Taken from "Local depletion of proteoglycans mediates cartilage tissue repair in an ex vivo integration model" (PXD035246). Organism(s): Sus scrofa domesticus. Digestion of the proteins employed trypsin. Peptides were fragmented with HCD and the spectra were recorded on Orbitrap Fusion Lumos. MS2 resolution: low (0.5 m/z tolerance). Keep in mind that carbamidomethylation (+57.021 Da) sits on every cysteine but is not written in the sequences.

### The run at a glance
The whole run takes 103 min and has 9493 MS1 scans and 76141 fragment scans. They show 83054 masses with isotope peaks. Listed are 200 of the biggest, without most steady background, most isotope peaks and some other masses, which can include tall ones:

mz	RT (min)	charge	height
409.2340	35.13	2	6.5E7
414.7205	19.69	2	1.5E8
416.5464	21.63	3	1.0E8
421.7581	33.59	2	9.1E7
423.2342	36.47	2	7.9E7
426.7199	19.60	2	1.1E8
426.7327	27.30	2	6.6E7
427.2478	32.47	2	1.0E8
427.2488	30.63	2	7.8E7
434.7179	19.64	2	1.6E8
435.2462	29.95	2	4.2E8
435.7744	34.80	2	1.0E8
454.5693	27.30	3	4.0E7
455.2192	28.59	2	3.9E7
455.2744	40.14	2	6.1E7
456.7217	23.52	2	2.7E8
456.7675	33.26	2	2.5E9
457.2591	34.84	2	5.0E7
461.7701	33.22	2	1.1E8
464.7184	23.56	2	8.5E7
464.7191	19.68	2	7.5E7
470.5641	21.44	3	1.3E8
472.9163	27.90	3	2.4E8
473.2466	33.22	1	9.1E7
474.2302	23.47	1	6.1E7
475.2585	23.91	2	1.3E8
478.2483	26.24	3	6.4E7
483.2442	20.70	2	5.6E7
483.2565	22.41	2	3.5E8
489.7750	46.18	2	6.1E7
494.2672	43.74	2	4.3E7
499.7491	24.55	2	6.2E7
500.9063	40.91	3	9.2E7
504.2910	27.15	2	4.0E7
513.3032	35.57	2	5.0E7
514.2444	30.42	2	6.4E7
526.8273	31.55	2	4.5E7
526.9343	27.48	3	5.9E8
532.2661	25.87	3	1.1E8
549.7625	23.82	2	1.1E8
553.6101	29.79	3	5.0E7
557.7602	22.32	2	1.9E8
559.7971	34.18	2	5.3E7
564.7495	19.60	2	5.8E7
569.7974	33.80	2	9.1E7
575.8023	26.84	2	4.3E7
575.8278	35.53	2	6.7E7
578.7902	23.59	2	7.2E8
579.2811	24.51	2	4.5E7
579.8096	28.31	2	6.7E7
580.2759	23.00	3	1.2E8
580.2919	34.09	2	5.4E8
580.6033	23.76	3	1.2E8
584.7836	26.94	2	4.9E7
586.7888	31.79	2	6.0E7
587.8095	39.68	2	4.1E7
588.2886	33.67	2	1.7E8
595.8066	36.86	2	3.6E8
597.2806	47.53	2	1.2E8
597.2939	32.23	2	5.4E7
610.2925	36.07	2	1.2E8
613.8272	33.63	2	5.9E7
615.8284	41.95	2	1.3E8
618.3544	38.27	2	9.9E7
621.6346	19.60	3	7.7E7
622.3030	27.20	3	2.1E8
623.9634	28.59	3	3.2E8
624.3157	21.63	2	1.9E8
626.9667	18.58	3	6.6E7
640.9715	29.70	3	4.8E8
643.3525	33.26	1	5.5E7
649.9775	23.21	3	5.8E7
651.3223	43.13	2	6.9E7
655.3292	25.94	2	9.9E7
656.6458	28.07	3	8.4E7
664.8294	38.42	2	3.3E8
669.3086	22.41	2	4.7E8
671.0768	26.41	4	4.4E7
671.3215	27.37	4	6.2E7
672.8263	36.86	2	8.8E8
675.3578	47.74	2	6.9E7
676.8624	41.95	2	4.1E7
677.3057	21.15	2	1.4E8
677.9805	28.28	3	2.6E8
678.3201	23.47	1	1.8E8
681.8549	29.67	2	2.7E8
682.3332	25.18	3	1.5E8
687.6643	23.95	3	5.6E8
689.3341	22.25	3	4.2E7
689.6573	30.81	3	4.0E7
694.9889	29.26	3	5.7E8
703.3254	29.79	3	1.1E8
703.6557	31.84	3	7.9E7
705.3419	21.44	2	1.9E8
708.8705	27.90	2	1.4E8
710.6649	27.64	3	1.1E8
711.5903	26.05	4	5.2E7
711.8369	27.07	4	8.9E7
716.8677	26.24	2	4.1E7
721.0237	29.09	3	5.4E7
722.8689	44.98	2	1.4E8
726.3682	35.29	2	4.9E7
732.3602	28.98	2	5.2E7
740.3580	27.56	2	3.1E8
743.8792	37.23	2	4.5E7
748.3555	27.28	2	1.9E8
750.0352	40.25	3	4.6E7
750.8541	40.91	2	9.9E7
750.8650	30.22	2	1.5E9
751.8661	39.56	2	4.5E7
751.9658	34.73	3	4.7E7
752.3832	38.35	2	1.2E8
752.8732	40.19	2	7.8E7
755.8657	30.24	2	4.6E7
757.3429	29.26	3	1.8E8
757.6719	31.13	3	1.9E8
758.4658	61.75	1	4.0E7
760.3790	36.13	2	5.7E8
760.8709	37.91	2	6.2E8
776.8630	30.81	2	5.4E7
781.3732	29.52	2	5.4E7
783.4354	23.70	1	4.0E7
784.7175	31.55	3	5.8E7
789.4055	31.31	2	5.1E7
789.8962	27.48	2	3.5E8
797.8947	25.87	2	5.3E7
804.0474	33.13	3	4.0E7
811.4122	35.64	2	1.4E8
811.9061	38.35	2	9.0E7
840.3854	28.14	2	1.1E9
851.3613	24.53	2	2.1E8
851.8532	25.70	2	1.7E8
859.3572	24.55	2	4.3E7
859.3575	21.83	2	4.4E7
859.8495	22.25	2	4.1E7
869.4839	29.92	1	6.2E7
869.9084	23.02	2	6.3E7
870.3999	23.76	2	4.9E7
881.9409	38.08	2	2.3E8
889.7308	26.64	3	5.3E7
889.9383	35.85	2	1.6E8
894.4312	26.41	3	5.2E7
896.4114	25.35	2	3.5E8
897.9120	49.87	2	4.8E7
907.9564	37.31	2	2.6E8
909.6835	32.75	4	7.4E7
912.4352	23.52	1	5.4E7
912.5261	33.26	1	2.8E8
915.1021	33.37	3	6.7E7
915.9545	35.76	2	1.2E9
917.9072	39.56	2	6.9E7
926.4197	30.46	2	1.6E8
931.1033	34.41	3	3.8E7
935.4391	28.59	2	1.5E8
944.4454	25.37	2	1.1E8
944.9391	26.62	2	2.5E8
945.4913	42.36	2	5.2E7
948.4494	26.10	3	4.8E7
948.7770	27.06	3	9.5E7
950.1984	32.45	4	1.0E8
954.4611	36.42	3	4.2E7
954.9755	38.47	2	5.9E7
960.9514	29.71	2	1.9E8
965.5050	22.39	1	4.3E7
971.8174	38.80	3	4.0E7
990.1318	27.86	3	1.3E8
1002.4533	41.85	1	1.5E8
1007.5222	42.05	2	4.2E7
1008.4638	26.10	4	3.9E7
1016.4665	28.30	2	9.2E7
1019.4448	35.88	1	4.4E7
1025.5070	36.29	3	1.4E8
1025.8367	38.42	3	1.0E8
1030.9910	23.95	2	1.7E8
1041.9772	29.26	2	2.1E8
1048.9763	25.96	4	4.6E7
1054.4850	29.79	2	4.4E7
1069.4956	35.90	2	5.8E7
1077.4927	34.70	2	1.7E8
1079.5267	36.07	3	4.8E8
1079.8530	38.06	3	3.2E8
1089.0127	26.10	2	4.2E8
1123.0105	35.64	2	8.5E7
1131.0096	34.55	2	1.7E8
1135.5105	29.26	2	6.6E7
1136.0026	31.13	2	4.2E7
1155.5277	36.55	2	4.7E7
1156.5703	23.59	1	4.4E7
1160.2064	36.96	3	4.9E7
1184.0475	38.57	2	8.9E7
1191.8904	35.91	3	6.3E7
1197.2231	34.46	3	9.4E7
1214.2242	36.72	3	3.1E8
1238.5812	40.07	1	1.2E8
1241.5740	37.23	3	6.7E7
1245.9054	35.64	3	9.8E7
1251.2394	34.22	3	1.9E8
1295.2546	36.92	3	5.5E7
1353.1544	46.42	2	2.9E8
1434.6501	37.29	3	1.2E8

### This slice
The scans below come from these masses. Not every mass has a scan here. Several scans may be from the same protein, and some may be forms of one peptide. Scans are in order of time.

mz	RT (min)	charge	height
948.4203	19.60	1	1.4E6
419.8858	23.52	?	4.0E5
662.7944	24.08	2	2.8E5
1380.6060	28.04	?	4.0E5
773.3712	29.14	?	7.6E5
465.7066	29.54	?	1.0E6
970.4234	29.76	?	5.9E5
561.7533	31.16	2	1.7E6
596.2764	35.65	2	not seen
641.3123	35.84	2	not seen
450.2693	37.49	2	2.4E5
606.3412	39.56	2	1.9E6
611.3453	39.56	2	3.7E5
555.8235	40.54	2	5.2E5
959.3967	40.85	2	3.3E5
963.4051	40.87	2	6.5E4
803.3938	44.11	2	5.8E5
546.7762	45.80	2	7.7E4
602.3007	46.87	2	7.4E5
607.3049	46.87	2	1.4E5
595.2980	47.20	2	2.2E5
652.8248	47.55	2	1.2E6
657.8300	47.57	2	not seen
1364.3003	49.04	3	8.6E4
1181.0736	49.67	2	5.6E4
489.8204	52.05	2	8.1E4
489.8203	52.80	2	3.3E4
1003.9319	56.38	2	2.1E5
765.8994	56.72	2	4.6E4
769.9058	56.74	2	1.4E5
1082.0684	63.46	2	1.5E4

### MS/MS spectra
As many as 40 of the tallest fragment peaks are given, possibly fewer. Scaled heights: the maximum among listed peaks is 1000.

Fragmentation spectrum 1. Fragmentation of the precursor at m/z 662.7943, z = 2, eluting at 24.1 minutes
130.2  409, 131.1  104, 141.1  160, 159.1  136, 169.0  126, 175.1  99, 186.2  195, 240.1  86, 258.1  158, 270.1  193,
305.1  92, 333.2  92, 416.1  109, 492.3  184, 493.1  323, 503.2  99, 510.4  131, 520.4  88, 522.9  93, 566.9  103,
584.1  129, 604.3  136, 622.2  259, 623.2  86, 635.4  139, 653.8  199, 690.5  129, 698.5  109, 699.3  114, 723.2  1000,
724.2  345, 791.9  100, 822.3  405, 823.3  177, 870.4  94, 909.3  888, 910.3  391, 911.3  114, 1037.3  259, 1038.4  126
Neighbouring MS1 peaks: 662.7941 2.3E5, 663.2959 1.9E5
Fragment annotation: {"y1+ +R": 175.1, "y3+ +AS": 333.2, "y4+ +C": 493.1, "y5+ +E": 622.2, "y6+ +T": 723.2, "y7+ +V": 822.3, "y8+ +S": 909.3, "y9+ +Q": 1037.3, "b2+ +GT": 159.1, "b4+ +EQ": 416.1, "b5+ +S": 503.2, "b2-H2O+": 141.1, "b3-H2O+": 270.1, "b6-H2O+ or y10++": 584.1, "parent-H2O++": 653.8, "y5+ 13C": 623.2, "y6+ 13C": 724.2, "y7+ 13C": 823.3, "y8+ 13C": 910.3, "y9+ 13C": 1038.4}
Candidate peptides:
- GTEQSVTECASR (confidence 99%)
From: Lysyl oxidase homolog (A0A8D1FPB2)

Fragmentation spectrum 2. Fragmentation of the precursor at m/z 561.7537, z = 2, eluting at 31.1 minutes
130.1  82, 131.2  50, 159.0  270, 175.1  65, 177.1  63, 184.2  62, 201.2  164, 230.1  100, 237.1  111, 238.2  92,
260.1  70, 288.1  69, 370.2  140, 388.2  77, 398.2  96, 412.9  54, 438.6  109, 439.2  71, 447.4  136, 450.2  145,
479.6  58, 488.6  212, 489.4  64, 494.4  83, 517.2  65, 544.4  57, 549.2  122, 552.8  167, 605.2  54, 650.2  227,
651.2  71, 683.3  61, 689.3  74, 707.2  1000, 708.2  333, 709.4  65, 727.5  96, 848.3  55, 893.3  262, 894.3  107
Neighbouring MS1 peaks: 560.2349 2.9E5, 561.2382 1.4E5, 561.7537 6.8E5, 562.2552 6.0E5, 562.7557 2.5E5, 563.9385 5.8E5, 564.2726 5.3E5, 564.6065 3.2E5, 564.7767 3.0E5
Fragment annotation: {"y1+ +R": 175.1, "y3+ +CD": 450.2, "y4+ +V": 549.2, "y5+ +T": 650.2, "y6+ +G": 707.2, "y7+ +W": 893.3, "y7++": 447.4, "b3+ +AGT": 230.1, "y6-H2O+": 689.3, "y8-H2O++": 488.6, "y9-H2O++": 517.2, "b4-H2O+": 398.2, "a4+": 388.2, "parent-H2O++": 552.8, "W immonium": 159.0, "y5+ 13C": 651.2, "y6+ 13C": 708.2, "y7+ 13C": 894.3}
Candidate peptides:
- AGTWGTVCDR (confidence 99%)
From: Lysyl oxidase homolog (A0A8D1FPB2)

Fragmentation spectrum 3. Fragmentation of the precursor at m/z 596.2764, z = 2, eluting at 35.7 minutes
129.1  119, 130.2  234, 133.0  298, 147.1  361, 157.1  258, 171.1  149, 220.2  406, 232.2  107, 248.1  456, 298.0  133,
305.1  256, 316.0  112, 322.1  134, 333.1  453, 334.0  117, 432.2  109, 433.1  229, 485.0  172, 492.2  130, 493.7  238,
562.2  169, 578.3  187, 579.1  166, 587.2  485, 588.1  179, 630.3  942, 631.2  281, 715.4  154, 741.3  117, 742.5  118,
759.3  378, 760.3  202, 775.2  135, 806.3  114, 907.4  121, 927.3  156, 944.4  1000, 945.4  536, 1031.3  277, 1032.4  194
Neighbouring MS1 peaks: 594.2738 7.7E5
Fragment annotation: {"y1+ +K": 147.1, "y2+ +W": 333.1, "y5+ +PSL": 630.3, "y6+ +E": 759.3, "y8+ +GQ": 944.4, "y9+ +S": 1031.3, "b2+ +CS": 248.1, "b3+ +G": 305.1, "b4+ +Q": 433.1, "b5+ +E": 562.2, "y1-H2O+": 129.1, "y6-H2O+": 741.3, "a1+": 133.0, "a2+": 220.2, "parent-H2O++": 587.2, "y5+ 13C": 631.2, "y6+ 13C": 760.3, "y8+ 13C": 945.4, "y9+ 13C": 1032.4}
Candidate peptides:
- CSGQEPSLWK (confidence 99%)
From: Lysyl oxidase homolog (A0A8D1FPB2)

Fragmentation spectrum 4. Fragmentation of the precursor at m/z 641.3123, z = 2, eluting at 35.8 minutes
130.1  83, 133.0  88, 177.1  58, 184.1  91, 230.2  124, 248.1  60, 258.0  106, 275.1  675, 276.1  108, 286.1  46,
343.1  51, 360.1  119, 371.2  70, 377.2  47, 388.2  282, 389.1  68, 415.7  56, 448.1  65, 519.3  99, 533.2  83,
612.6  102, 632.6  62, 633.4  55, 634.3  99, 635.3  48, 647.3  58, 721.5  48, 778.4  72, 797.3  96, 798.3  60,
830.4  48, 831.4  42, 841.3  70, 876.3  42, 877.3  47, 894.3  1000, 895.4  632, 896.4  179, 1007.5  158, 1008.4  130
Fragment annotation: {"y2+ +TK": 248.1, "y3+ +E": 377.2, "y5+ +GV": 533.2, "y6+ +T": 634.3, "y7+ +Y": 797.3, "y8+ +P": 894.3, "y9+ +L": 1007.5, "b2+ +CN": 275.1, "b3+ +L": 388.2, "y1-NH3+": 130.1, "y2-H2O+": 230.2, "b2-NH3+": 258.0, "b3-NH3+": 371.2, "a1+": 133.0, "a3+ or y3-NH3+": 360.1, "b3+ 13C": 389.1, "y6+ 13C": 635.3, "y7+ 13C": 798.3, "y8+ 13C": 895.4}
Candidate peptides:
- CNLPYTGVETK (confidence 99%)
From: Lysyl oxidase homolog (A0A8D1FPB2)

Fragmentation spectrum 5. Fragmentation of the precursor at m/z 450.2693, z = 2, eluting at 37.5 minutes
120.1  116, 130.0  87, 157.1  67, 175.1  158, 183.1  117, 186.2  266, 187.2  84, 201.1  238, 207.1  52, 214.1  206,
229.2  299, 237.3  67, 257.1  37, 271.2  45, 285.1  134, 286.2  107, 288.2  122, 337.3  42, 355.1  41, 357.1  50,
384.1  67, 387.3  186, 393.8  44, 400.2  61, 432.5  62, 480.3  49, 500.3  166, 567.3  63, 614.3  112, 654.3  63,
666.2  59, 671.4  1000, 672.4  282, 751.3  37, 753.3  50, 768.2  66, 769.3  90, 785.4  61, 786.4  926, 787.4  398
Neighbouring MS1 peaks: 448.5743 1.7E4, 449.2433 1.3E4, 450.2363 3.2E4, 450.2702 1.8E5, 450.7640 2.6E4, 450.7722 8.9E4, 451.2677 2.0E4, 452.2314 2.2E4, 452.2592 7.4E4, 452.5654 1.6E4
Fragment annotation: {"y1+ +R": 175.1, "y2+ +I": 288.2, "y3+ +V": 387.3, "y4+ +L": 500.3, "y5+ +N": 614.3, "y6+ +G": 671.4, "y7+ +D": 786.4, "y7++": 393.8, "b2+ +ID": 229.2, "b4+ +GN": 400.2, "y1-H2O+": 157.1, "y2-NH3+": 271.2, "y6-NH3+": 654.3, "y7-NH3+": 769.3, "a2+": 201.1, "y6+ 13C": 672.4, "y7+ 13C": 787.4}
Candidate peptides:
- IDGNLVIR (confidence 90%)
- VEGTIKPR (confidence 5%)
More than one sequence is compatible with the scan.

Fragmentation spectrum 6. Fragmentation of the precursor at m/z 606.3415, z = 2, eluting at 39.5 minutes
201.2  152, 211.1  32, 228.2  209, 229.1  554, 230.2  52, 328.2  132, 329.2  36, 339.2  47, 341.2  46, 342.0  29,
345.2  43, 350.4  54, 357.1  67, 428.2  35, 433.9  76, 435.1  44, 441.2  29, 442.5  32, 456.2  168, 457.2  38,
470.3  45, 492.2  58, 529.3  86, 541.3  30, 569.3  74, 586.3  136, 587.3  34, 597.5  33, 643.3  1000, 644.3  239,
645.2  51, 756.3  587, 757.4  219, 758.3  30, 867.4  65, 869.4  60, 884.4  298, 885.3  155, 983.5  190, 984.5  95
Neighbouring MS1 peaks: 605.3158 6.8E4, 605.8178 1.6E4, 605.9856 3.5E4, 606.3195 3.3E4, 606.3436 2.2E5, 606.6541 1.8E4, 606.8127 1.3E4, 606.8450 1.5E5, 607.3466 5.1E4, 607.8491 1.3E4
Fragment annotation: {"y5+": 529.3, "y6+ +G": 586.3, "y7+ +G": 643.3, "y8+ +I": 756.3, "y9+ +Q": 884.4, "y10+ +V": 983.5, "y10++": 492.2, "b2+ +VE": 229.1, "b3+ +V": 328.2, "b4+ +Q": 456.2, "y3-H2O+": 357.1, "y9-NH3+": 867.4, "b2-H2O+": 211.1, "a2+": 201.2, "a4+": 428.2, "a5+": 541.3, "b4+ 13C": 457.2, "y6+ 13C": 587.3, "y7+ 13C": 644.3, "y8+ 13C": 757.4, "y9+ 13C": 885.3, "y10+ 13C": 984.5}
Candidate peptides:
- VEVQIGGPGSLR (confidence 99%)
From: Lysyl oxidase homolog (A0A8D1FPB2)

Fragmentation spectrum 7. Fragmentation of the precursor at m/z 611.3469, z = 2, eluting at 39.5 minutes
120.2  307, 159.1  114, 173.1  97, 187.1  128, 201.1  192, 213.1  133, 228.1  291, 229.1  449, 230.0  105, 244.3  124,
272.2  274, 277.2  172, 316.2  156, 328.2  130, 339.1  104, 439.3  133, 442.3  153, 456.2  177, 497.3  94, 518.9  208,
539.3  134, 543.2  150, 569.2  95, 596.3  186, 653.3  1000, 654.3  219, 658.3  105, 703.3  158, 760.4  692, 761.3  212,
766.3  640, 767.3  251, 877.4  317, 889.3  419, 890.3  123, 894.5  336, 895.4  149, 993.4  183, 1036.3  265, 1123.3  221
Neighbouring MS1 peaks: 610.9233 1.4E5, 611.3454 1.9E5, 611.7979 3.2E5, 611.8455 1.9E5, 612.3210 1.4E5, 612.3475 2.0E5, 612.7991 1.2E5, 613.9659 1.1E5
Compared with scan 6, this peptide measures about 10.01 Da heavier. Shared peaks include that scan's b2+, b3+ and b4+. Moved by the same mass: that scan's y5+ to 539.3, y6+ to 596.3, y7+ to 653.3, y8+ to 766.3, y9+ to 894.5.
Fragment annotation: {"y4+": 442.3, "y5+ +P": 539.3, "y6+ +G": 596.3, "y7+ +G": 653.3, "y8+ +I": 766.3, "y9+ +Q": 894.5, "y10+ +V": 993.4, "y10++": 497.3, "b2+ +VE": 229.1, "b3+ +V": 328.2, "b4+ +Q": 456.2, "b5+ +I": 569.2, "y9-NH3+": 877.4, "a2+": 201.1, "y7+ 13C": 654.3, "y8+ 13C": 767.3, "y9+ 13C": 895.4}
Candidate peptides:
- VEVQIGGPGSLR[Label:13C(6)15N(4)] (confidence 99%)
From: Lysyl oxidase homolog (A0A8D1FPB2)

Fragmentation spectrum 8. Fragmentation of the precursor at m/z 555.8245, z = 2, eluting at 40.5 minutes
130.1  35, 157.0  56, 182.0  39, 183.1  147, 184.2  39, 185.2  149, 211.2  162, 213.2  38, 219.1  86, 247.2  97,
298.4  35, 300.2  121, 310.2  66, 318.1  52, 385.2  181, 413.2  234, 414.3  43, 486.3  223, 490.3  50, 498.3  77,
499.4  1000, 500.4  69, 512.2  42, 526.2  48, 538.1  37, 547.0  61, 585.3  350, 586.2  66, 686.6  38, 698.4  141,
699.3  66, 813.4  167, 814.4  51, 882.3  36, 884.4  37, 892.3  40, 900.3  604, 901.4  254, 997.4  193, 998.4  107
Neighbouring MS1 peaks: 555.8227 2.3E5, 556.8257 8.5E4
Fragment annotation: {"y1+ +R[Label:13C(6)15N(4)]": 185.2, "y3+ +TV": 385.2, "y4+ +T": 486.3, "y5+ +V": 585.3, "y6+ +I": 698.4, "y7+ +D": 813.4, "y8+ +S": 900.3, "y9+ +P": 997.4, "y9++": 499.4, "b2+ +LP": 211.2, "b4+ +SD": 413.2, "b5+ +I": 526.2, "y9-H2O++": 490.3, "a2+": 183.1, "parent-H2O++": 547.0, "b4+ 13C": 414.3, "y5+ 13C": 586.2, "y6+ 13C": 699.3, "y7+ 13C": 814.4, "y8+ 13C": 901.4, "y9+ 13C": 998.4}
Candidate peptides:
- LPSDIVTTVR[Label:13C(6)15N(4)] (confidence 99%)
From: Ornithine aminotransferase (A0A8D1WAB6)

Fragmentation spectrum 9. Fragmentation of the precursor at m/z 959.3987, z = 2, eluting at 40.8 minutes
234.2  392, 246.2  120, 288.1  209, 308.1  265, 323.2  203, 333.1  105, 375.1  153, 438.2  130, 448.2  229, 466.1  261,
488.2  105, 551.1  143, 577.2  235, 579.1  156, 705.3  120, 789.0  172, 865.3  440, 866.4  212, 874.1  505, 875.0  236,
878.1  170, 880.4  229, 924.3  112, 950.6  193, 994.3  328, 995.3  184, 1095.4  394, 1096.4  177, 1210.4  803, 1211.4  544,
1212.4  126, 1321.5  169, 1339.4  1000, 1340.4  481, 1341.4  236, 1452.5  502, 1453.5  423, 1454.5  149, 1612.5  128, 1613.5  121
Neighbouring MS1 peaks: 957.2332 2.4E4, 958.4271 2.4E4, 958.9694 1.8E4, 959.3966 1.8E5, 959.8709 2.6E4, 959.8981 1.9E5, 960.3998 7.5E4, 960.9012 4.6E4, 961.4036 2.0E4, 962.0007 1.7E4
Fragment annotation: {"y2+ +SK": 234.2, "y3+ +V": 333.1, "y4+ +D": 448.2, "y5+ +E": 577.2, "y6+ +Q": 705.3, "y7+ +C": 865.3, "y8+ +E": 994.3, "y9+ +T": 1095.4, "y10+ +D": 1210.4, "y11+ +E": 1339.4, "y12+ +L": 1452.5, "y13+ +C": 1612.5, "y14++ +F": 880.4, "b4+": 466.1, "b5+ +L": 579.1, "b8+ +EDT": 924.3, "y11-H2O+": 1321.5, "b3-H2O+": 288.1, "a4+": 438.2, "a5+": 551.1, "parent-H2O++": 950.6, "y7+ 13C": 866.4, "y8+ 13C": 995.3, "y9+ 13C": 1096.4, "y10+ 13C": 1211.4, "y11+ 13C": 1340.4, "y12+ 13C": 1453.5, "y13+ 13C": 1613.5}
Candidate peptides:
- ASFCLEDTECQEDVSK (confidence 99%)
From: Lysyl oxidase homolog (A0A8D1FPB2)

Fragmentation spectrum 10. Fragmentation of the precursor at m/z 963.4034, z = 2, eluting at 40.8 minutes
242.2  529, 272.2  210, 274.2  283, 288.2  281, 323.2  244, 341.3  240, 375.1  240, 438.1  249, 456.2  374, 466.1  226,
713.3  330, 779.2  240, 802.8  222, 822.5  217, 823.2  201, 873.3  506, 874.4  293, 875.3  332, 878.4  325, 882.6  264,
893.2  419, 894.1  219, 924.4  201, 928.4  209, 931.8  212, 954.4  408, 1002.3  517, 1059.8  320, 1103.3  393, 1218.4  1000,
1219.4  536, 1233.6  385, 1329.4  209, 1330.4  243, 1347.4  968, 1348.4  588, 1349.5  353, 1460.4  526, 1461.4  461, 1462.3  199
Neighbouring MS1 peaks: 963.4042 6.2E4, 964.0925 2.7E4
Compared with scan 9, this peptide measures about 8.01 Da heavier. Recurring here: that scan's b4+ and b8+. Shifted by that mass: scan 9's y2+ to 242.2, y3+ to 341.3, y4+ to 456.2, y6+ to 713.3, y7+ to 873.3.
Fragment annotation: {"y2+ +SK[Label:13C(6)15N(2)]": 242.2, "y3+ +V": 341.3, "y4+ +D": 456.2, "y6+ +QE": 713.3, "y7+ +C": 873.3, "y8+ +E": 1002.3, "y9+ +T": 1103.3, "y10+ +D": 1218.4, "y11+ +E": 1347.4, "y12+ +L": 1460.4, "b4+": 466.1, "b7+ +LED": 823.2, "b8+ +T": 924.4, "y3-H2O+": 323.2, "y11-H2O+": 1329.4, "y11-NH3+": 1330.4, "a4+": 438.1, "parent-H2O++": 954.4, "y7+ 13C": 874.4, "y10+ 13C": 1219.4, "y11+ 13C": 1348.4, "y12+ 13C": 1461.4}
Candidate peptides:
- ASFCLEDTECQEDVSK[Label:13C(6)15N(2)] (confidence 99%)
From: Lysyl oxidase homolog (A0A8D1FPB2)

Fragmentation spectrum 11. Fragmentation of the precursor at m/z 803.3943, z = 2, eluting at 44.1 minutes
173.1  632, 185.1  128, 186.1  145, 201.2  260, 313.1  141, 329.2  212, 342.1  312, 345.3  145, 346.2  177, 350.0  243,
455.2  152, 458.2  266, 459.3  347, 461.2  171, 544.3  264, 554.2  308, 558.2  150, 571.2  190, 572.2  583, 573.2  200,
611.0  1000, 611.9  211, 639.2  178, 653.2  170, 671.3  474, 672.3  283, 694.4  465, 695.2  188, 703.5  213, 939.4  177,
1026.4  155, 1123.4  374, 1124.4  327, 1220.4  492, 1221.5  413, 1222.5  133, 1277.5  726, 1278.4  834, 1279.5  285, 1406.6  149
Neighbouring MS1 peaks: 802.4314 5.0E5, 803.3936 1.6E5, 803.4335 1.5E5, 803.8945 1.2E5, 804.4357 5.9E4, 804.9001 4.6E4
Fragment annotation: {"y1+ +R[Label:13C(6)15N(4)]": 185.1, "y3+ +FE": 461.2, "y7+": 939.4, "y8+ +S": 1026.4, "y9+ +P": 1123.4, "y10+ +P": 1220.4, "y10++": 611.0, "y11+ +G": 1277.5, "y12++ +Q": 703.5, "b2+ +TV": 201.2, "b3+ +Q": 329.2, "y12-H2O++": 694.4, "a2+": 173.1, "a5+": 455.2, "y11++ or a7+": 639.2, "y9+ 13C": 1124.4, "y10+ 13C": 1221.5}
Candidate peptides:
- TVQGPPSSDYIFER[Label:13C(6)15N(4)] (confidence 99%)
From: a variant or close relative of Ornithine aminotransferase (A0A8D1WAB6)

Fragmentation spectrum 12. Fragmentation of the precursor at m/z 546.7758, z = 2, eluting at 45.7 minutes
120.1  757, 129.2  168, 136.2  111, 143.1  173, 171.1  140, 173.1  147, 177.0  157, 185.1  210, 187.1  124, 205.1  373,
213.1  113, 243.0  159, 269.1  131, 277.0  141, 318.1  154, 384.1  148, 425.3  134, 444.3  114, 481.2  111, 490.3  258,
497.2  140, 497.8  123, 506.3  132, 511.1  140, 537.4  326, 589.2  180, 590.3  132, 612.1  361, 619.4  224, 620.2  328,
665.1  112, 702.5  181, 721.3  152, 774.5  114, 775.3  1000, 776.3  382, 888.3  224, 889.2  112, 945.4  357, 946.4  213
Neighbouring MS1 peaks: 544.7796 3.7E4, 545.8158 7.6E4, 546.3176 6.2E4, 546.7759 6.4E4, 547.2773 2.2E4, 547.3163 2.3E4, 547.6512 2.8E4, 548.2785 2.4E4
Fragment annotation: {"y2+ +NK[Label:13C(6)15N(2)]": 269.1, "y3+ +D": 384.1, "y4+ +I": 497.2, "y5+ +D": 612.1, "y6+ +Y": 775.3, "y7+ +I": 888.3, "y8+ +G": 945.4, "b2+ +FG": 205.1, "b3+ +I": 318.1, "b4+ +Y": 481.2, "b2-H2O+": 187.1, "a2+": 177.0, "parent-H2O++": 537.4, "y6+ 13C": 776.3, "y7+ 13C": 889.2, "y8+ 13C": 946.4}
Candidate peptides:
- FGIYDIDNK[Label:13C(6)15N(2)] (confidence 99%)
From: Copine-1 (CPNE1, A0A8D1B0L8)

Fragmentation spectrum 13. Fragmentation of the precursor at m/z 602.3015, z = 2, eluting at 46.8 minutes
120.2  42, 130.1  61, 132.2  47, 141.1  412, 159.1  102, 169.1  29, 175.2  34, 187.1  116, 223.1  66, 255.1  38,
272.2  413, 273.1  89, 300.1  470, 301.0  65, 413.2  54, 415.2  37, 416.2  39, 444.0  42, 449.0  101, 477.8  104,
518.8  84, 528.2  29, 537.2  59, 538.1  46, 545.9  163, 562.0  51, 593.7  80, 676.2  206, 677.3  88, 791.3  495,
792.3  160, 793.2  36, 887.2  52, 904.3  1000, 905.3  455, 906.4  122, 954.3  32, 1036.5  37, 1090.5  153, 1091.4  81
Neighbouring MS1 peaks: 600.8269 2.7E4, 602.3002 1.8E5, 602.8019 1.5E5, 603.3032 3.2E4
Fragment annotation: {"y1+ +R": 175.2, "y3+ +NC": 449.0, "y5+ +NL": 676.2, "y6+ +D": 791.3, "y7+ +L": 904.3, "y8+ +W": 1090.5, "y8++": 545.9, "b2+ +IW": 300.1, "b3+ +L": 413.2, "b4+ +D": 528.2, "a2+": 272.2, "W immonium": 159.1, "y5+ 13C": 677.3, "y6+ 13C": 792.3, "y7+ 13C": 905.3, "y8+ 13C": 1091.4}
Candidate peptides:
- IWLDNLNCR (confidence 99%)
From: Lysyl oxidase homolog (A0A8D1FPB2)

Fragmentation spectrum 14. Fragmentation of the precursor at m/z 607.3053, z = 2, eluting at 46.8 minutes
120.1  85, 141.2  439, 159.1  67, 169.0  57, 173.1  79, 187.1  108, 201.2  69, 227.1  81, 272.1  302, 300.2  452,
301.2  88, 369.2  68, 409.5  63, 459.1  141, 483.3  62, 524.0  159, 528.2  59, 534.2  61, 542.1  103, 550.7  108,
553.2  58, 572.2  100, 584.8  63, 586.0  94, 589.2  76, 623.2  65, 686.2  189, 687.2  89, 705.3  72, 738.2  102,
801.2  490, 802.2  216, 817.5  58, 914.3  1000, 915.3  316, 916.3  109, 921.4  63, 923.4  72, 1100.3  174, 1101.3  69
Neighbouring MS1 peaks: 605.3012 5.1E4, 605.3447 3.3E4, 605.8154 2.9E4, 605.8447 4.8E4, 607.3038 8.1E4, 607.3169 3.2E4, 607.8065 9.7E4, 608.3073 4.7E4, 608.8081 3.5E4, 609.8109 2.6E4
Relative to scan 13, this peptide measures about 10.01 Da heavier. Recurring here: scan 13's b2+ and b4+. Moved by the same mass: scan 13's y3+ to 459.1, y5+ to 686.2, y6+ to 801.2, y7+ to 914.3, y8+ to 1100.3.
Fragment annotation: {"y3+ +NCR[Label:13C(6)15N(4)]": 459.1, "y4+ +L": 572.2, "y5+ +N": 686.2, "y6+ +D": 801.2, "y7+ +L": 914.3, "y8+ +W": 1100.3, "y8++": 550.7, "b2+ +IW": 300.2, "b4+ +LD": 528.2, "b6-NH3+": 738.2, "a2+": 272.1, "W immonium": 159.1, "y5+ 13C": 687.2, "y6+ 13C": 802.2, "y7+ 13C": 915.3, "y8+ 13C": 1101.3}
Candidate peptides:
- IWLDNLNCR[Label:13C(6)15N(4)] (confidence 99%)
From: Lysyl oxidase homolog (A0A8D1FPB2)

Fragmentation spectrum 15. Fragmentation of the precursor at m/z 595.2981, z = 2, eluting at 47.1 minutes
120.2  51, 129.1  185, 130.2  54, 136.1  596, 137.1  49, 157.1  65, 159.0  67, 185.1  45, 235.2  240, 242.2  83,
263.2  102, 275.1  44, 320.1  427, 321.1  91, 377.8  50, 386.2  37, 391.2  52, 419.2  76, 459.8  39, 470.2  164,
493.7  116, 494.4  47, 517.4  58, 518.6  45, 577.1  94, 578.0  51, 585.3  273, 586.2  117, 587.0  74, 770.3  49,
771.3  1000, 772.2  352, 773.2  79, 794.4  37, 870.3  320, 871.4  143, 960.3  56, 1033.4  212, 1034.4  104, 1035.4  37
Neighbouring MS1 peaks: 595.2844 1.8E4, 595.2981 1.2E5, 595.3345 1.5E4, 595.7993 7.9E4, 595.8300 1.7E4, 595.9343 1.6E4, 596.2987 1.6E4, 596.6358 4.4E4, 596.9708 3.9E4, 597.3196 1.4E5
Fragment annotation: {"y1+ +R[Label:13C(6)15N(4)]": 185.1, "y2+ +G": 242.2, "y4+ +VE": 470.2, "y5+ +D": 585.3, "y6+ +W": 771.3, "y6++": 386.2, "y7+ +V": 870.3, "y8+ +Y": 1033.4, "y8++": 517.4, "b2+ +GV": 157.1, "b3+ +Y": 320.1, "b4+ +V": 419.2, "a2+": 129.1, "a4+": 391.2, "Y immonium": 136.1, "W immonium": 159.0, "y6+ 13C": 772.2, "y7+ 13C": 871.4, "y8+ 13C": 1034.4}
Candidate peptides:
- GVYVWDVEGR[Label:13C(6)15N(4)] (confidence 99%)
From: Ornithine aminotransferase (A0A8D1WAB6)

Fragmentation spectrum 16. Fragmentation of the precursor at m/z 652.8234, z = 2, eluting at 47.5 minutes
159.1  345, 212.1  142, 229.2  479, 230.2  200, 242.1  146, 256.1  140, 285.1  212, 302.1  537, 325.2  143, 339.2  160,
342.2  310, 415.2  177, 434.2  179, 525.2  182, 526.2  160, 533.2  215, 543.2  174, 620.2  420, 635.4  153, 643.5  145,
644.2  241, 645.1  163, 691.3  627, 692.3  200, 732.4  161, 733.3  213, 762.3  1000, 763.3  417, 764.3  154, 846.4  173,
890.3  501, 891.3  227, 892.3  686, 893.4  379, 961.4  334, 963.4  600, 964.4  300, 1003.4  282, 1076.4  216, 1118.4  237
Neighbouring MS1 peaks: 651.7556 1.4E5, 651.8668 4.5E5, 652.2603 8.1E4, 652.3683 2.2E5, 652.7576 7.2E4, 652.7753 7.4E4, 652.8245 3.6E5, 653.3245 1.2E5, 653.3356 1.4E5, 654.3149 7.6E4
Fragment annotation: {"y3+ +VCR": 434.2, "y4+ +V": 533.2, "y5+ +S": 620.2, "y6+ +A": 691.3, "y7+ +A": 762.3, "y8+ +Q": 890.3, "y9+ +L": 1003.4, "y10+ +D": 1118.4, "b2+ +WD": 302.1, "b3+ +L": 415.2, "b4+ +Q": 543.2, "b4-H2O+": 525.2, "y6+ 13C": 692.3, "y7+ 13C": 763.3, "y8+ 13C": 891.3}
Candidate peptides:
- WDLQAASVVCR (confidence 99%)
From: Lysyl oxidase homolog (A0A8D1FPB2)

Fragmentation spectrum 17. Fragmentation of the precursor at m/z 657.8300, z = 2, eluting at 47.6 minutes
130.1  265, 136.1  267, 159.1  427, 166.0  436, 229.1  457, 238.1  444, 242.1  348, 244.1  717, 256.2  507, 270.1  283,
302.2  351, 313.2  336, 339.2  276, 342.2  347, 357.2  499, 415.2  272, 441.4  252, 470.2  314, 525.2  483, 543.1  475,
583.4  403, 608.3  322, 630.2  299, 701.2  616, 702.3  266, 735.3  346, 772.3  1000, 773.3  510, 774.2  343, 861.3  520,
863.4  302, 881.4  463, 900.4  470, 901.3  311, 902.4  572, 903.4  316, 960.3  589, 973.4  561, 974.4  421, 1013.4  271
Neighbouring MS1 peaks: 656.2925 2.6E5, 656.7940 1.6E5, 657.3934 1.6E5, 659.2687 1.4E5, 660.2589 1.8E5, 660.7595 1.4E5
Relative to scan 16, this peptide measures about 10.01 Da heavier. Shared peaks include that scan's b2+ and b3+. Shifted by that mass: scan 16's y5+ to 630.2, y6+ to 701.2, y7+ to 772.3, y8+ to 900.4, y9+ to 1013.4.
Fragment annotation: {"y5+": 630.2, "y6+ +A": 701.2, "y7+ +A": 772.3, "y8+ +Q": 900.4, "y9+ +L": 1013.4, "b2+ +WD": 302.2, "b3+ +L": 415.2, "b4-H2O+ or y4-H2O+": 525.2, "b4+ or y4+": 543.1, "y6+ 13C": 702.3, "y7+ 13C": 773.3, "y8+ 13C": 901.3}
Candidate peptides:
- WDLQAASVVCR[Label:13C(6)15N(4)] (confidence 99%)
From: Lysyl oxidase homolog (A0A8D1FPB2)

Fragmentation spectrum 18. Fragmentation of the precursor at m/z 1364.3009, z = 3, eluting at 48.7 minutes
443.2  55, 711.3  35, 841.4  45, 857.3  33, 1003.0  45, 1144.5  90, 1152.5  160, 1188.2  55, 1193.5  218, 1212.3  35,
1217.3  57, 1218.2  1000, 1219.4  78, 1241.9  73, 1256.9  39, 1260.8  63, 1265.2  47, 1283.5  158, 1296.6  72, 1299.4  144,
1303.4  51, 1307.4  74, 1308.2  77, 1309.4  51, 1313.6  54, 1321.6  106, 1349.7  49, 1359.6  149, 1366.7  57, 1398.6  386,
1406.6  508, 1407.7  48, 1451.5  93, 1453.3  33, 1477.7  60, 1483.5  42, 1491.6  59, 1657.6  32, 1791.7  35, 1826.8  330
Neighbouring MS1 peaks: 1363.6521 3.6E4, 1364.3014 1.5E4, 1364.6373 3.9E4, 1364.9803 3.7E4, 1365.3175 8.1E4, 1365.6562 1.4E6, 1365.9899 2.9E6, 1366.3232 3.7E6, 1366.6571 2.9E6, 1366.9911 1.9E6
Fragment annotation: {"y12+": 1260.8, "b24++": 1321.6, "b27++ +STA": 1451.5, "b12-NH3+": 1299.4, "b26-H2O++": 1406.6, "b28-H2O++": 1477.7}
Candidate peptides:
- SGVLSSVTRLCRLCCSVDTVCSGSSTAAPPGCWSSSLK via the M+1 peak (confidence 45%)
From: Ornithine aminotransferase (A0A8D1WAB6), if the peptide is right

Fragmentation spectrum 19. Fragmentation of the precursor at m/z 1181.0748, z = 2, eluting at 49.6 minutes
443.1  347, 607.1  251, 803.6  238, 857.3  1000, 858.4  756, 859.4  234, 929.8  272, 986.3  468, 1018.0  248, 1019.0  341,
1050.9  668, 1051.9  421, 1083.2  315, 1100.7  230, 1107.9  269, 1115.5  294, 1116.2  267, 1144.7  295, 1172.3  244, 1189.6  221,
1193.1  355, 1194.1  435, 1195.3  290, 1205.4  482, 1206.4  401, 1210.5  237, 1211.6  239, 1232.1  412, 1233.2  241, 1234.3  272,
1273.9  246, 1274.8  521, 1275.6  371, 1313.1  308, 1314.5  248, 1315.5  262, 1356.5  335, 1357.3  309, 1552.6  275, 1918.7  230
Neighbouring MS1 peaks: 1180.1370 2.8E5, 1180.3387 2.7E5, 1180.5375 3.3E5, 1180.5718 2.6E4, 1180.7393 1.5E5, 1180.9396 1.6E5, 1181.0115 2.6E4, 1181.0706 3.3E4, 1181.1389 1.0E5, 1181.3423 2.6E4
Fragment annotation: {"y12+": 1205.4, "y23++": 1100.7, "b5+": 443.1, "y12+ 13C": 1206.4}
Candidate peptides:
- CPGGAPAVVSCVPSPLYAASSGQK via the M+1 peak (confidence 50%)
From: Lysyl oxidase homolog (A0A8D1FPB2), if the peptide is right

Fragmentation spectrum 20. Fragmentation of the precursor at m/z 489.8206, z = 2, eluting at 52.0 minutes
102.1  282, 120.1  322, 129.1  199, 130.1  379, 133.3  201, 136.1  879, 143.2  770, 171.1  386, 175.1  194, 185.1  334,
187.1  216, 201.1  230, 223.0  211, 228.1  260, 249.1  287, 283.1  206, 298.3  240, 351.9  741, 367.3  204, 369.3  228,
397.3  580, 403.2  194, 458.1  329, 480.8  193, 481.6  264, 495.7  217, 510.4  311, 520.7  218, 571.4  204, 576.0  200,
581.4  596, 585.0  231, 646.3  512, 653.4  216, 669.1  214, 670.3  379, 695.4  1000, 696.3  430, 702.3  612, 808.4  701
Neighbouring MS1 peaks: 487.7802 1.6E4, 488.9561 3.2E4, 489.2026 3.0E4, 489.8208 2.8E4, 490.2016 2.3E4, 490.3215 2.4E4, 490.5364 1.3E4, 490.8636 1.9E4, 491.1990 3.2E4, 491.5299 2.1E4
Fragment annotation: {"y1+ +R[Label:13C(6)15N(4)]": 185.1, "y2+ +I": 298.3, "y3+ +V": 397.3, "y4+ +I": 510.4, "y5+ +A": 581.4, "y6+ +N": 695.4, "y7+ +L": 808.4, "b2+ +GL": 171.1, "a2+": 143.2, "a7+": 653.4, "parent-H2O++": 480.8, "y6+ 13C": 696.3}
Candidate peptides:
- GLLNAIVIR[Label:13C(6)15N(4)] (confidence 99%)
From: Ornithine aminotransferase (A0A8D1WAB6)

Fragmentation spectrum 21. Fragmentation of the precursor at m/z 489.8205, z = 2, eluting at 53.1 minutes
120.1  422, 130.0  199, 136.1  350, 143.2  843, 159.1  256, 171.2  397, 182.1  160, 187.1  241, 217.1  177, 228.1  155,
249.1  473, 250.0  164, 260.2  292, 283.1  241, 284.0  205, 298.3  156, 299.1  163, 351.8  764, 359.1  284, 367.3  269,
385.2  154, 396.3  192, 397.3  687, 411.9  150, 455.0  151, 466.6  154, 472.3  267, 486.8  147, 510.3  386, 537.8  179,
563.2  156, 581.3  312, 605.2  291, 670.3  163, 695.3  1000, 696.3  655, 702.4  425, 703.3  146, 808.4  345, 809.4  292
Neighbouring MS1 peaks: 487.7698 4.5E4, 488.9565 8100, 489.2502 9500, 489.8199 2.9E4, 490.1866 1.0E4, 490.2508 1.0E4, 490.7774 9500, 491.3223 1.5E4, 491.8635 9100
The same precursor as scan 20. Recurring here: scan 20's b2+, y2+, y3+, y4+, y5+, y6+ and y7+.
Fragment annotation: {"y2+ +IR[Label:13C(6)15N(4)]": 298.3, "y3+ +V": 397.3, "y4+ +I": 510.3, "y5+ +A": 581.3, "y6+ +N": 695.3, "y7+ +L": 808.4, "b2+ +GL": 171.2, "a2+": 143.2}
Candidate peptides:
- GLLNAIVIR[Label:13C(6)15N(4)] (confidence 99%)
From: Ornithine aminotransferase (A0A8D1WAB6)

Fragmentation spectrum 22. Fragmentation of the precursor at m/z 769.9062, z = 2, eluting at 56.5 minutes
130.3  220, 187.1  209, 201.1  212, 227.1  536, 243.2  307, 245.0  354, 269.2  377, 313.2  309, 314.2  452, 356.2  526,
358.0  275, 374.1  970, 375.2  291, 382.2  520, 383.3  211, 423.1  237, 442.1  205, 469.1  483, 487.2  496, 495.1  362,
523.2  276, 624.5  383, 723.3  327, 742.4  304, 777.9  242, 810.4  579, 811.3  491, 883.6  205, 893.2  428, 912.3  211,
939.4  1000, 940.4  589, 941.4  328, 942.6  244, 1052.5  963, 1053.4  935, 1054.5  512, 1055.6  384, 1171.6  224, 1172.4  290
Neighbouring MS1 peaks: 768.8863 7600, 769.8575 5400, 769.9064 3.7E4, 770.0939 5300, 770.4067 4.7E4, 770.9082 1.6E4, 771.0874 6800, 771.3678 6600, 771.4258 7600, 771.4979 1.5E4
Fragment annotation: {"y2+ +NK[Label:13C(6)15N(2)]": 269.2, "y3+ +I": 382.2, "y4+ +I": 495.1, "y5+ +E": 624.5, "y6+ +V": 723.3, "y7+ +S": 810.4, "y8+ +E": 939.4, "y9+ +L": 1052.5, "b2+ +ED": 245.0, "b3+ +E": 374.1, "b4+ +I": 487.2, "b2-H2O+": 227.1, "b3-H2O+": 356.2, "b4-H2O+": 469.1, "b3+ 13C": 375.2, "y8+ 13C": 940.4}
Candidate peptides:
- EDEILESVEIINK[Label:13C(6)15N(2)] (confidence 99%)
From: Ornithine aminotransferase (A0A8D1WAB6)

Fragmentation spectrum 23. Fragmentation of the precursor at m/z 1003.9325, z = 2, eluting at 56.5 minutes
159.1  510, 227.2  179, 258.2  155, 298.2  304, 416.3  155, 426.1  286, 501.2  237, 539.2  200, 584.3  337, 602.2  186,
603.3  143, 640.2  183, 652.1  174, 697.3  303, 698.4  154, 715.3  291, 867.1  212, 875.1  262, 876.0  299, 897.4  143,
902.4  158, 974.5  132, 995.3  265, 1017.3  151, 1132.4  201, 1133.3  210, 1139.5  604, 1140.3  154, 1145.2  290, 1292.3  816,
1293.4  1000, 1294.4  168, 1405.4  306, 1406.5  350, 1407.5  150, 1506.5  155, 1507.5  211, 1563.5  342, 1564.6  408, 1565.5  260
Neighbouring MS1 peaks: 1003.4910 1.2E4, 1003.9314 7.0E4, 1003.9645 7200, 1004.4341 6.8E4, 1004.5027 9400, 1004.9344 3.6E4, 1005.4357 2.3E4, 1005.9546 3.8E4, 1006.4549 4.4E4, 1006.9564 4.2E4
Fragment annotation: {"y2+ +AH": 227.2, "y3+ +A": 298.2, "y5+ +LQ": 539.2, "y6+ +T": 640.2, "y8+ +DF": 902.4, "y9+ +D": 1017.3, "y10+ +D": 1132.4, "y11+ +C": 1292.3, "y12+ +I": 1405.4, "y13+ +T": 1506.5, "y14+ +G": 1563.5, "b5+": 501.2, "b6+ +T": 602.2, "b7+ +I": 715.3, "b6-H2O+": 584.3, "b7-H2O+": 697.3, "y4+ or b4-H2O+": 426.1, "b8+ or y15++": 875.1, "W immonium": 159.1, "b7-H2O+ 13C": 698.4}
Candidate peptides:
- AGEWGTICDDDFTLQAAH (confidence 99%)
From: Lysyl oxidase homolog (A0A8D1FPB2)

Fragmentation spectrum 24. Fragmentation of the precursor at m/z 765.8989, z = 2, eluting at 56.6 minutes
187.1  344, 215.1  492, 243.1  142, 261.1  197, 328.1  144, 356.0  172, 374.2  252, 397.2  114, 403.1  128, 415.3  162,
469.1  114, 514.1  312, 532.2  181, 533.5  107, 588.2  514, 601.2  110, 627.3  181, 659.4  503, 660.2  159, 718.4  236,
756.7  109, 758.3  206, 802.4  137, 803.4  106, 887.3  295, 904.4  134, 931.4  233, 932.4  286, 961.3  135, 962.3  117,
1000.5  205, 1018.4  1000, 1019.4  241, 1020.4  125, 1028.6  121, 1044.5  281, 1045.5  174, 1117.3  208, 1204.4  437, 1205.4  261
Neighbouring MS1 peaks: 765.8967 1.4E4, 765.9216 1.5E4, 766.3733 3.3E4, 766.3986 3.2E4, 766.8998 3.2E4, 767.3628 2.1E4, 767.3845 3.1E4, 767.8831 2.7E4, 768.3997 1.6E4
Compared with scan 22, this peptide measures about 8.01 Da lighter. Shifted by that mass: that scan's y2+ to 261.1, y7+ to 802.4, y8+ to 931.4.
Fragment annotation: {"y2+ +NK": 261.1, "y7+": 802.4, "y8+ +E": 931.4, "y2-H2O+": 243.1, "b3-H2O+": 356.0, "b4-H2O+": 469.1, "a8+": 887.3, "y3+ or b3+": 374.2, "b9+ or y9+": 1044.5, "parent-H2O++": 756.7}
Candidate peptides:
- EDEILESVEIINK (confidence 90%)
From: Ornithine aminotransferase (A0A8D1WAB6)

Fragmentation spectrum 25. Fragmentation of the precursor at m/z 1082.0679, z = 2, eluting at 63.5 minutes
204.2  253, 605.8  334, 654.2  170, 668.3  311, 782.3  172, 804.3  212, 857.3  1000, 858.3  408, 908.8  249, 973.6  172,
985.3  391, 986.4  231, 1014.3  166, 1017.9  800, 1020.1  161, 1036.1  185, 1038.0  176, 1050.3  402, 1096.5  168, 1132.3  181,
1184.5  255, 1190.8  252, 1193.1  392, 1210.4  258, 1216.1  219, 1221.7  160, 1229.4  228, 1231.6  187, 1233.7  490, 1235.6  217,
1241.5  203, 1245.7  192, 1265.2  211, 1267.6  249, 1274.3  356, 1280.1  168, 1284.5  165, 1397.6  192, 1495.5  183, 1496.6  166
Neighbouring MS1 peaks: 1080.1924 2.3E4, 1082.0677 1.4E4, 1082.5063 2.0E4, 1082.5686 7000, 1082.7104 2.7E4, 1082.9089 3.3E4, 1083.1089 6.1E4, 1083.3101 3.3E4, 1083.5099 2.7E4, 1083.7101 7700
Fragment annotation: none made
Candidate peptides: unknown

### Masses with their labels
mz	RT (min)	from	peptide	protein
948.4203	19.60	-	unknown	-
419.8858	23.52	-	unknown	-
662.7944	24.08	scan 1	GTEQSVTECASR	Lysyl oxidase homolog (A0A8D1FPB2)
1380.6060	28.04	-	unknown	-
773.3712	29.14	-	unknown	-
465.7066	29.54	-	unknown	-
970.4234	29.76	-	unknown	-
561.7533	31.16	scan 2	AGTWGTVCDR	Lysyl oxidase homolog (A0A8D1FPB2)
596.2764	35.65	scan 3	CSGQEPSLWK	Lysyl oxidase homolog (A0A8D1FPB2)
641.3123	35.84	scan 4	CNLPYTGVETK	Lysyl oxidase homolog (A0A8D1FPB2)
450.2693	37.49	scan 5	IDGNLVIR	-
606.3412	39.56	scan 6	VEVQIGGPGSLR	Lysyl oxidase homolog (A0A8D1FPB2)
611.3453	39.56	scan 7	VEVQIGGPGSLR[Label:13C(6)15N(4)]	Lysyl oxidase homolog (A0A8D1FPB2)
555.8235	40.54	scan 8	LPSDIVTTVR[Label:13C(6)15N(4)]	Ornithine aminotransferase (A0A8D1WAB6)
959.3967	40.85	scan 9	ASFCLEDTECQEDVSK	Lysyl oxidase homolog (A0A8D1FPB2)
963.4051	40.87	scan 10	ASFCLEDTECQEDVSK[Label:13C(6)15N(2)]	Lysyl oxidase homolog (A0A8D1FPB2)
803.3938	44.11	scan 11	TVQGPPSSDYIFER[Label:13C(6)15N(4)]	a variant or close relative of Ornithine aminotransferase (A0A8D1WAB6)
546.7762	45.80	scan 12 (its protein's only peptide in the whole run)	FGIYDIDNK[Label:13C(6)15N(2)]	CPNE1 (rests on one peptide)
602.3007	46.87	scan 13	IWLDNLNCR	Lysyl oxidase homolog (A0A8D1FPB2)
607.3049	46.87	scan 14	IWLDNLNCR[Label:13C(6)15N(4)]	Lysyl oxidase homolog (A0A8D1FPB2)
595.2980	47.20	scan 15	GVYVWDVEGR[Label:13C(6)15N(4)]	Ornithine aminotransferase (A0A8D1WAB6)
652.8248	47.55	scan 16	WDLQAASVVCR	Lysyl oxidase homolog (A0A8D1FPB2)
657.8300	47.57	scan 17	WDLQAASVVCR[Label:13C(6)15N(4)]	Lysyl oxidase homolog (A0A8D1FPB2)
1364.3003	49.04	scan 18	SGVLSSVTRLCRLCCSVDTVCSGSSTAAPPGCWSSSLK via the M+1 peak (only a guess)	Ornithine aminotransferase (A0A8D1WAB6), if the peptide is right
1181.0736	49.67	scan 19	CPGGAPAVVSCVPSPLYAASSGQK via the M+1 peak (uncertain)	Lysyl oxidase homolog (A0A8D1FPB2), if the peptide is right
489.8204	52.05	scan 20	GLLNAIVIR[Label:13C(6)15N(4)]	Ornithine aminotransferase (A0A8D1WAB6)
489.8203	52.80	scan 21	GLLNAIVIR[Label:13C(6)15N(4)]	Ornithine aminotransferase (A0A8D1WAB6)
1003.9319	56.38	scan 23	AGEWGTICDDDFTLQAAH	Lysyl oxidase homolog (A0A8D1FPB2)
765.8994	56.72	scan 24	EDEILESVEIINK	Ornithine aminotransferase (A0A8D1WAB6)
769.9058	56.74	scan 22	EDEILESVEIINK[Label:13C(6)15N(2)]	Ornithine aminotransferase (A0A8D1WAB6)
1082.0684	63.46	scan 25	unknown	-

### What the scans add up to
- Scans 1, 2, 3, 4, 6, 7, 9, 10, 13, 14, 16, 17 and 23: 9 peptides of Lysyl oxidase homolog (A0A8D1FPB2). These scans cover residues 75-92, 119-139, 337-346, 348-358, 388-397, 418-428, 442-453 and 647-662 of its 765 residues. Scan 19 may belong here too.
- Scans 8, 11, 15, 20, 21, 22 and 24: 5 peptides of Ornithine aminotransferase (A0A8D1WAB6) or of its close relatives. Scan 18 may belong here too.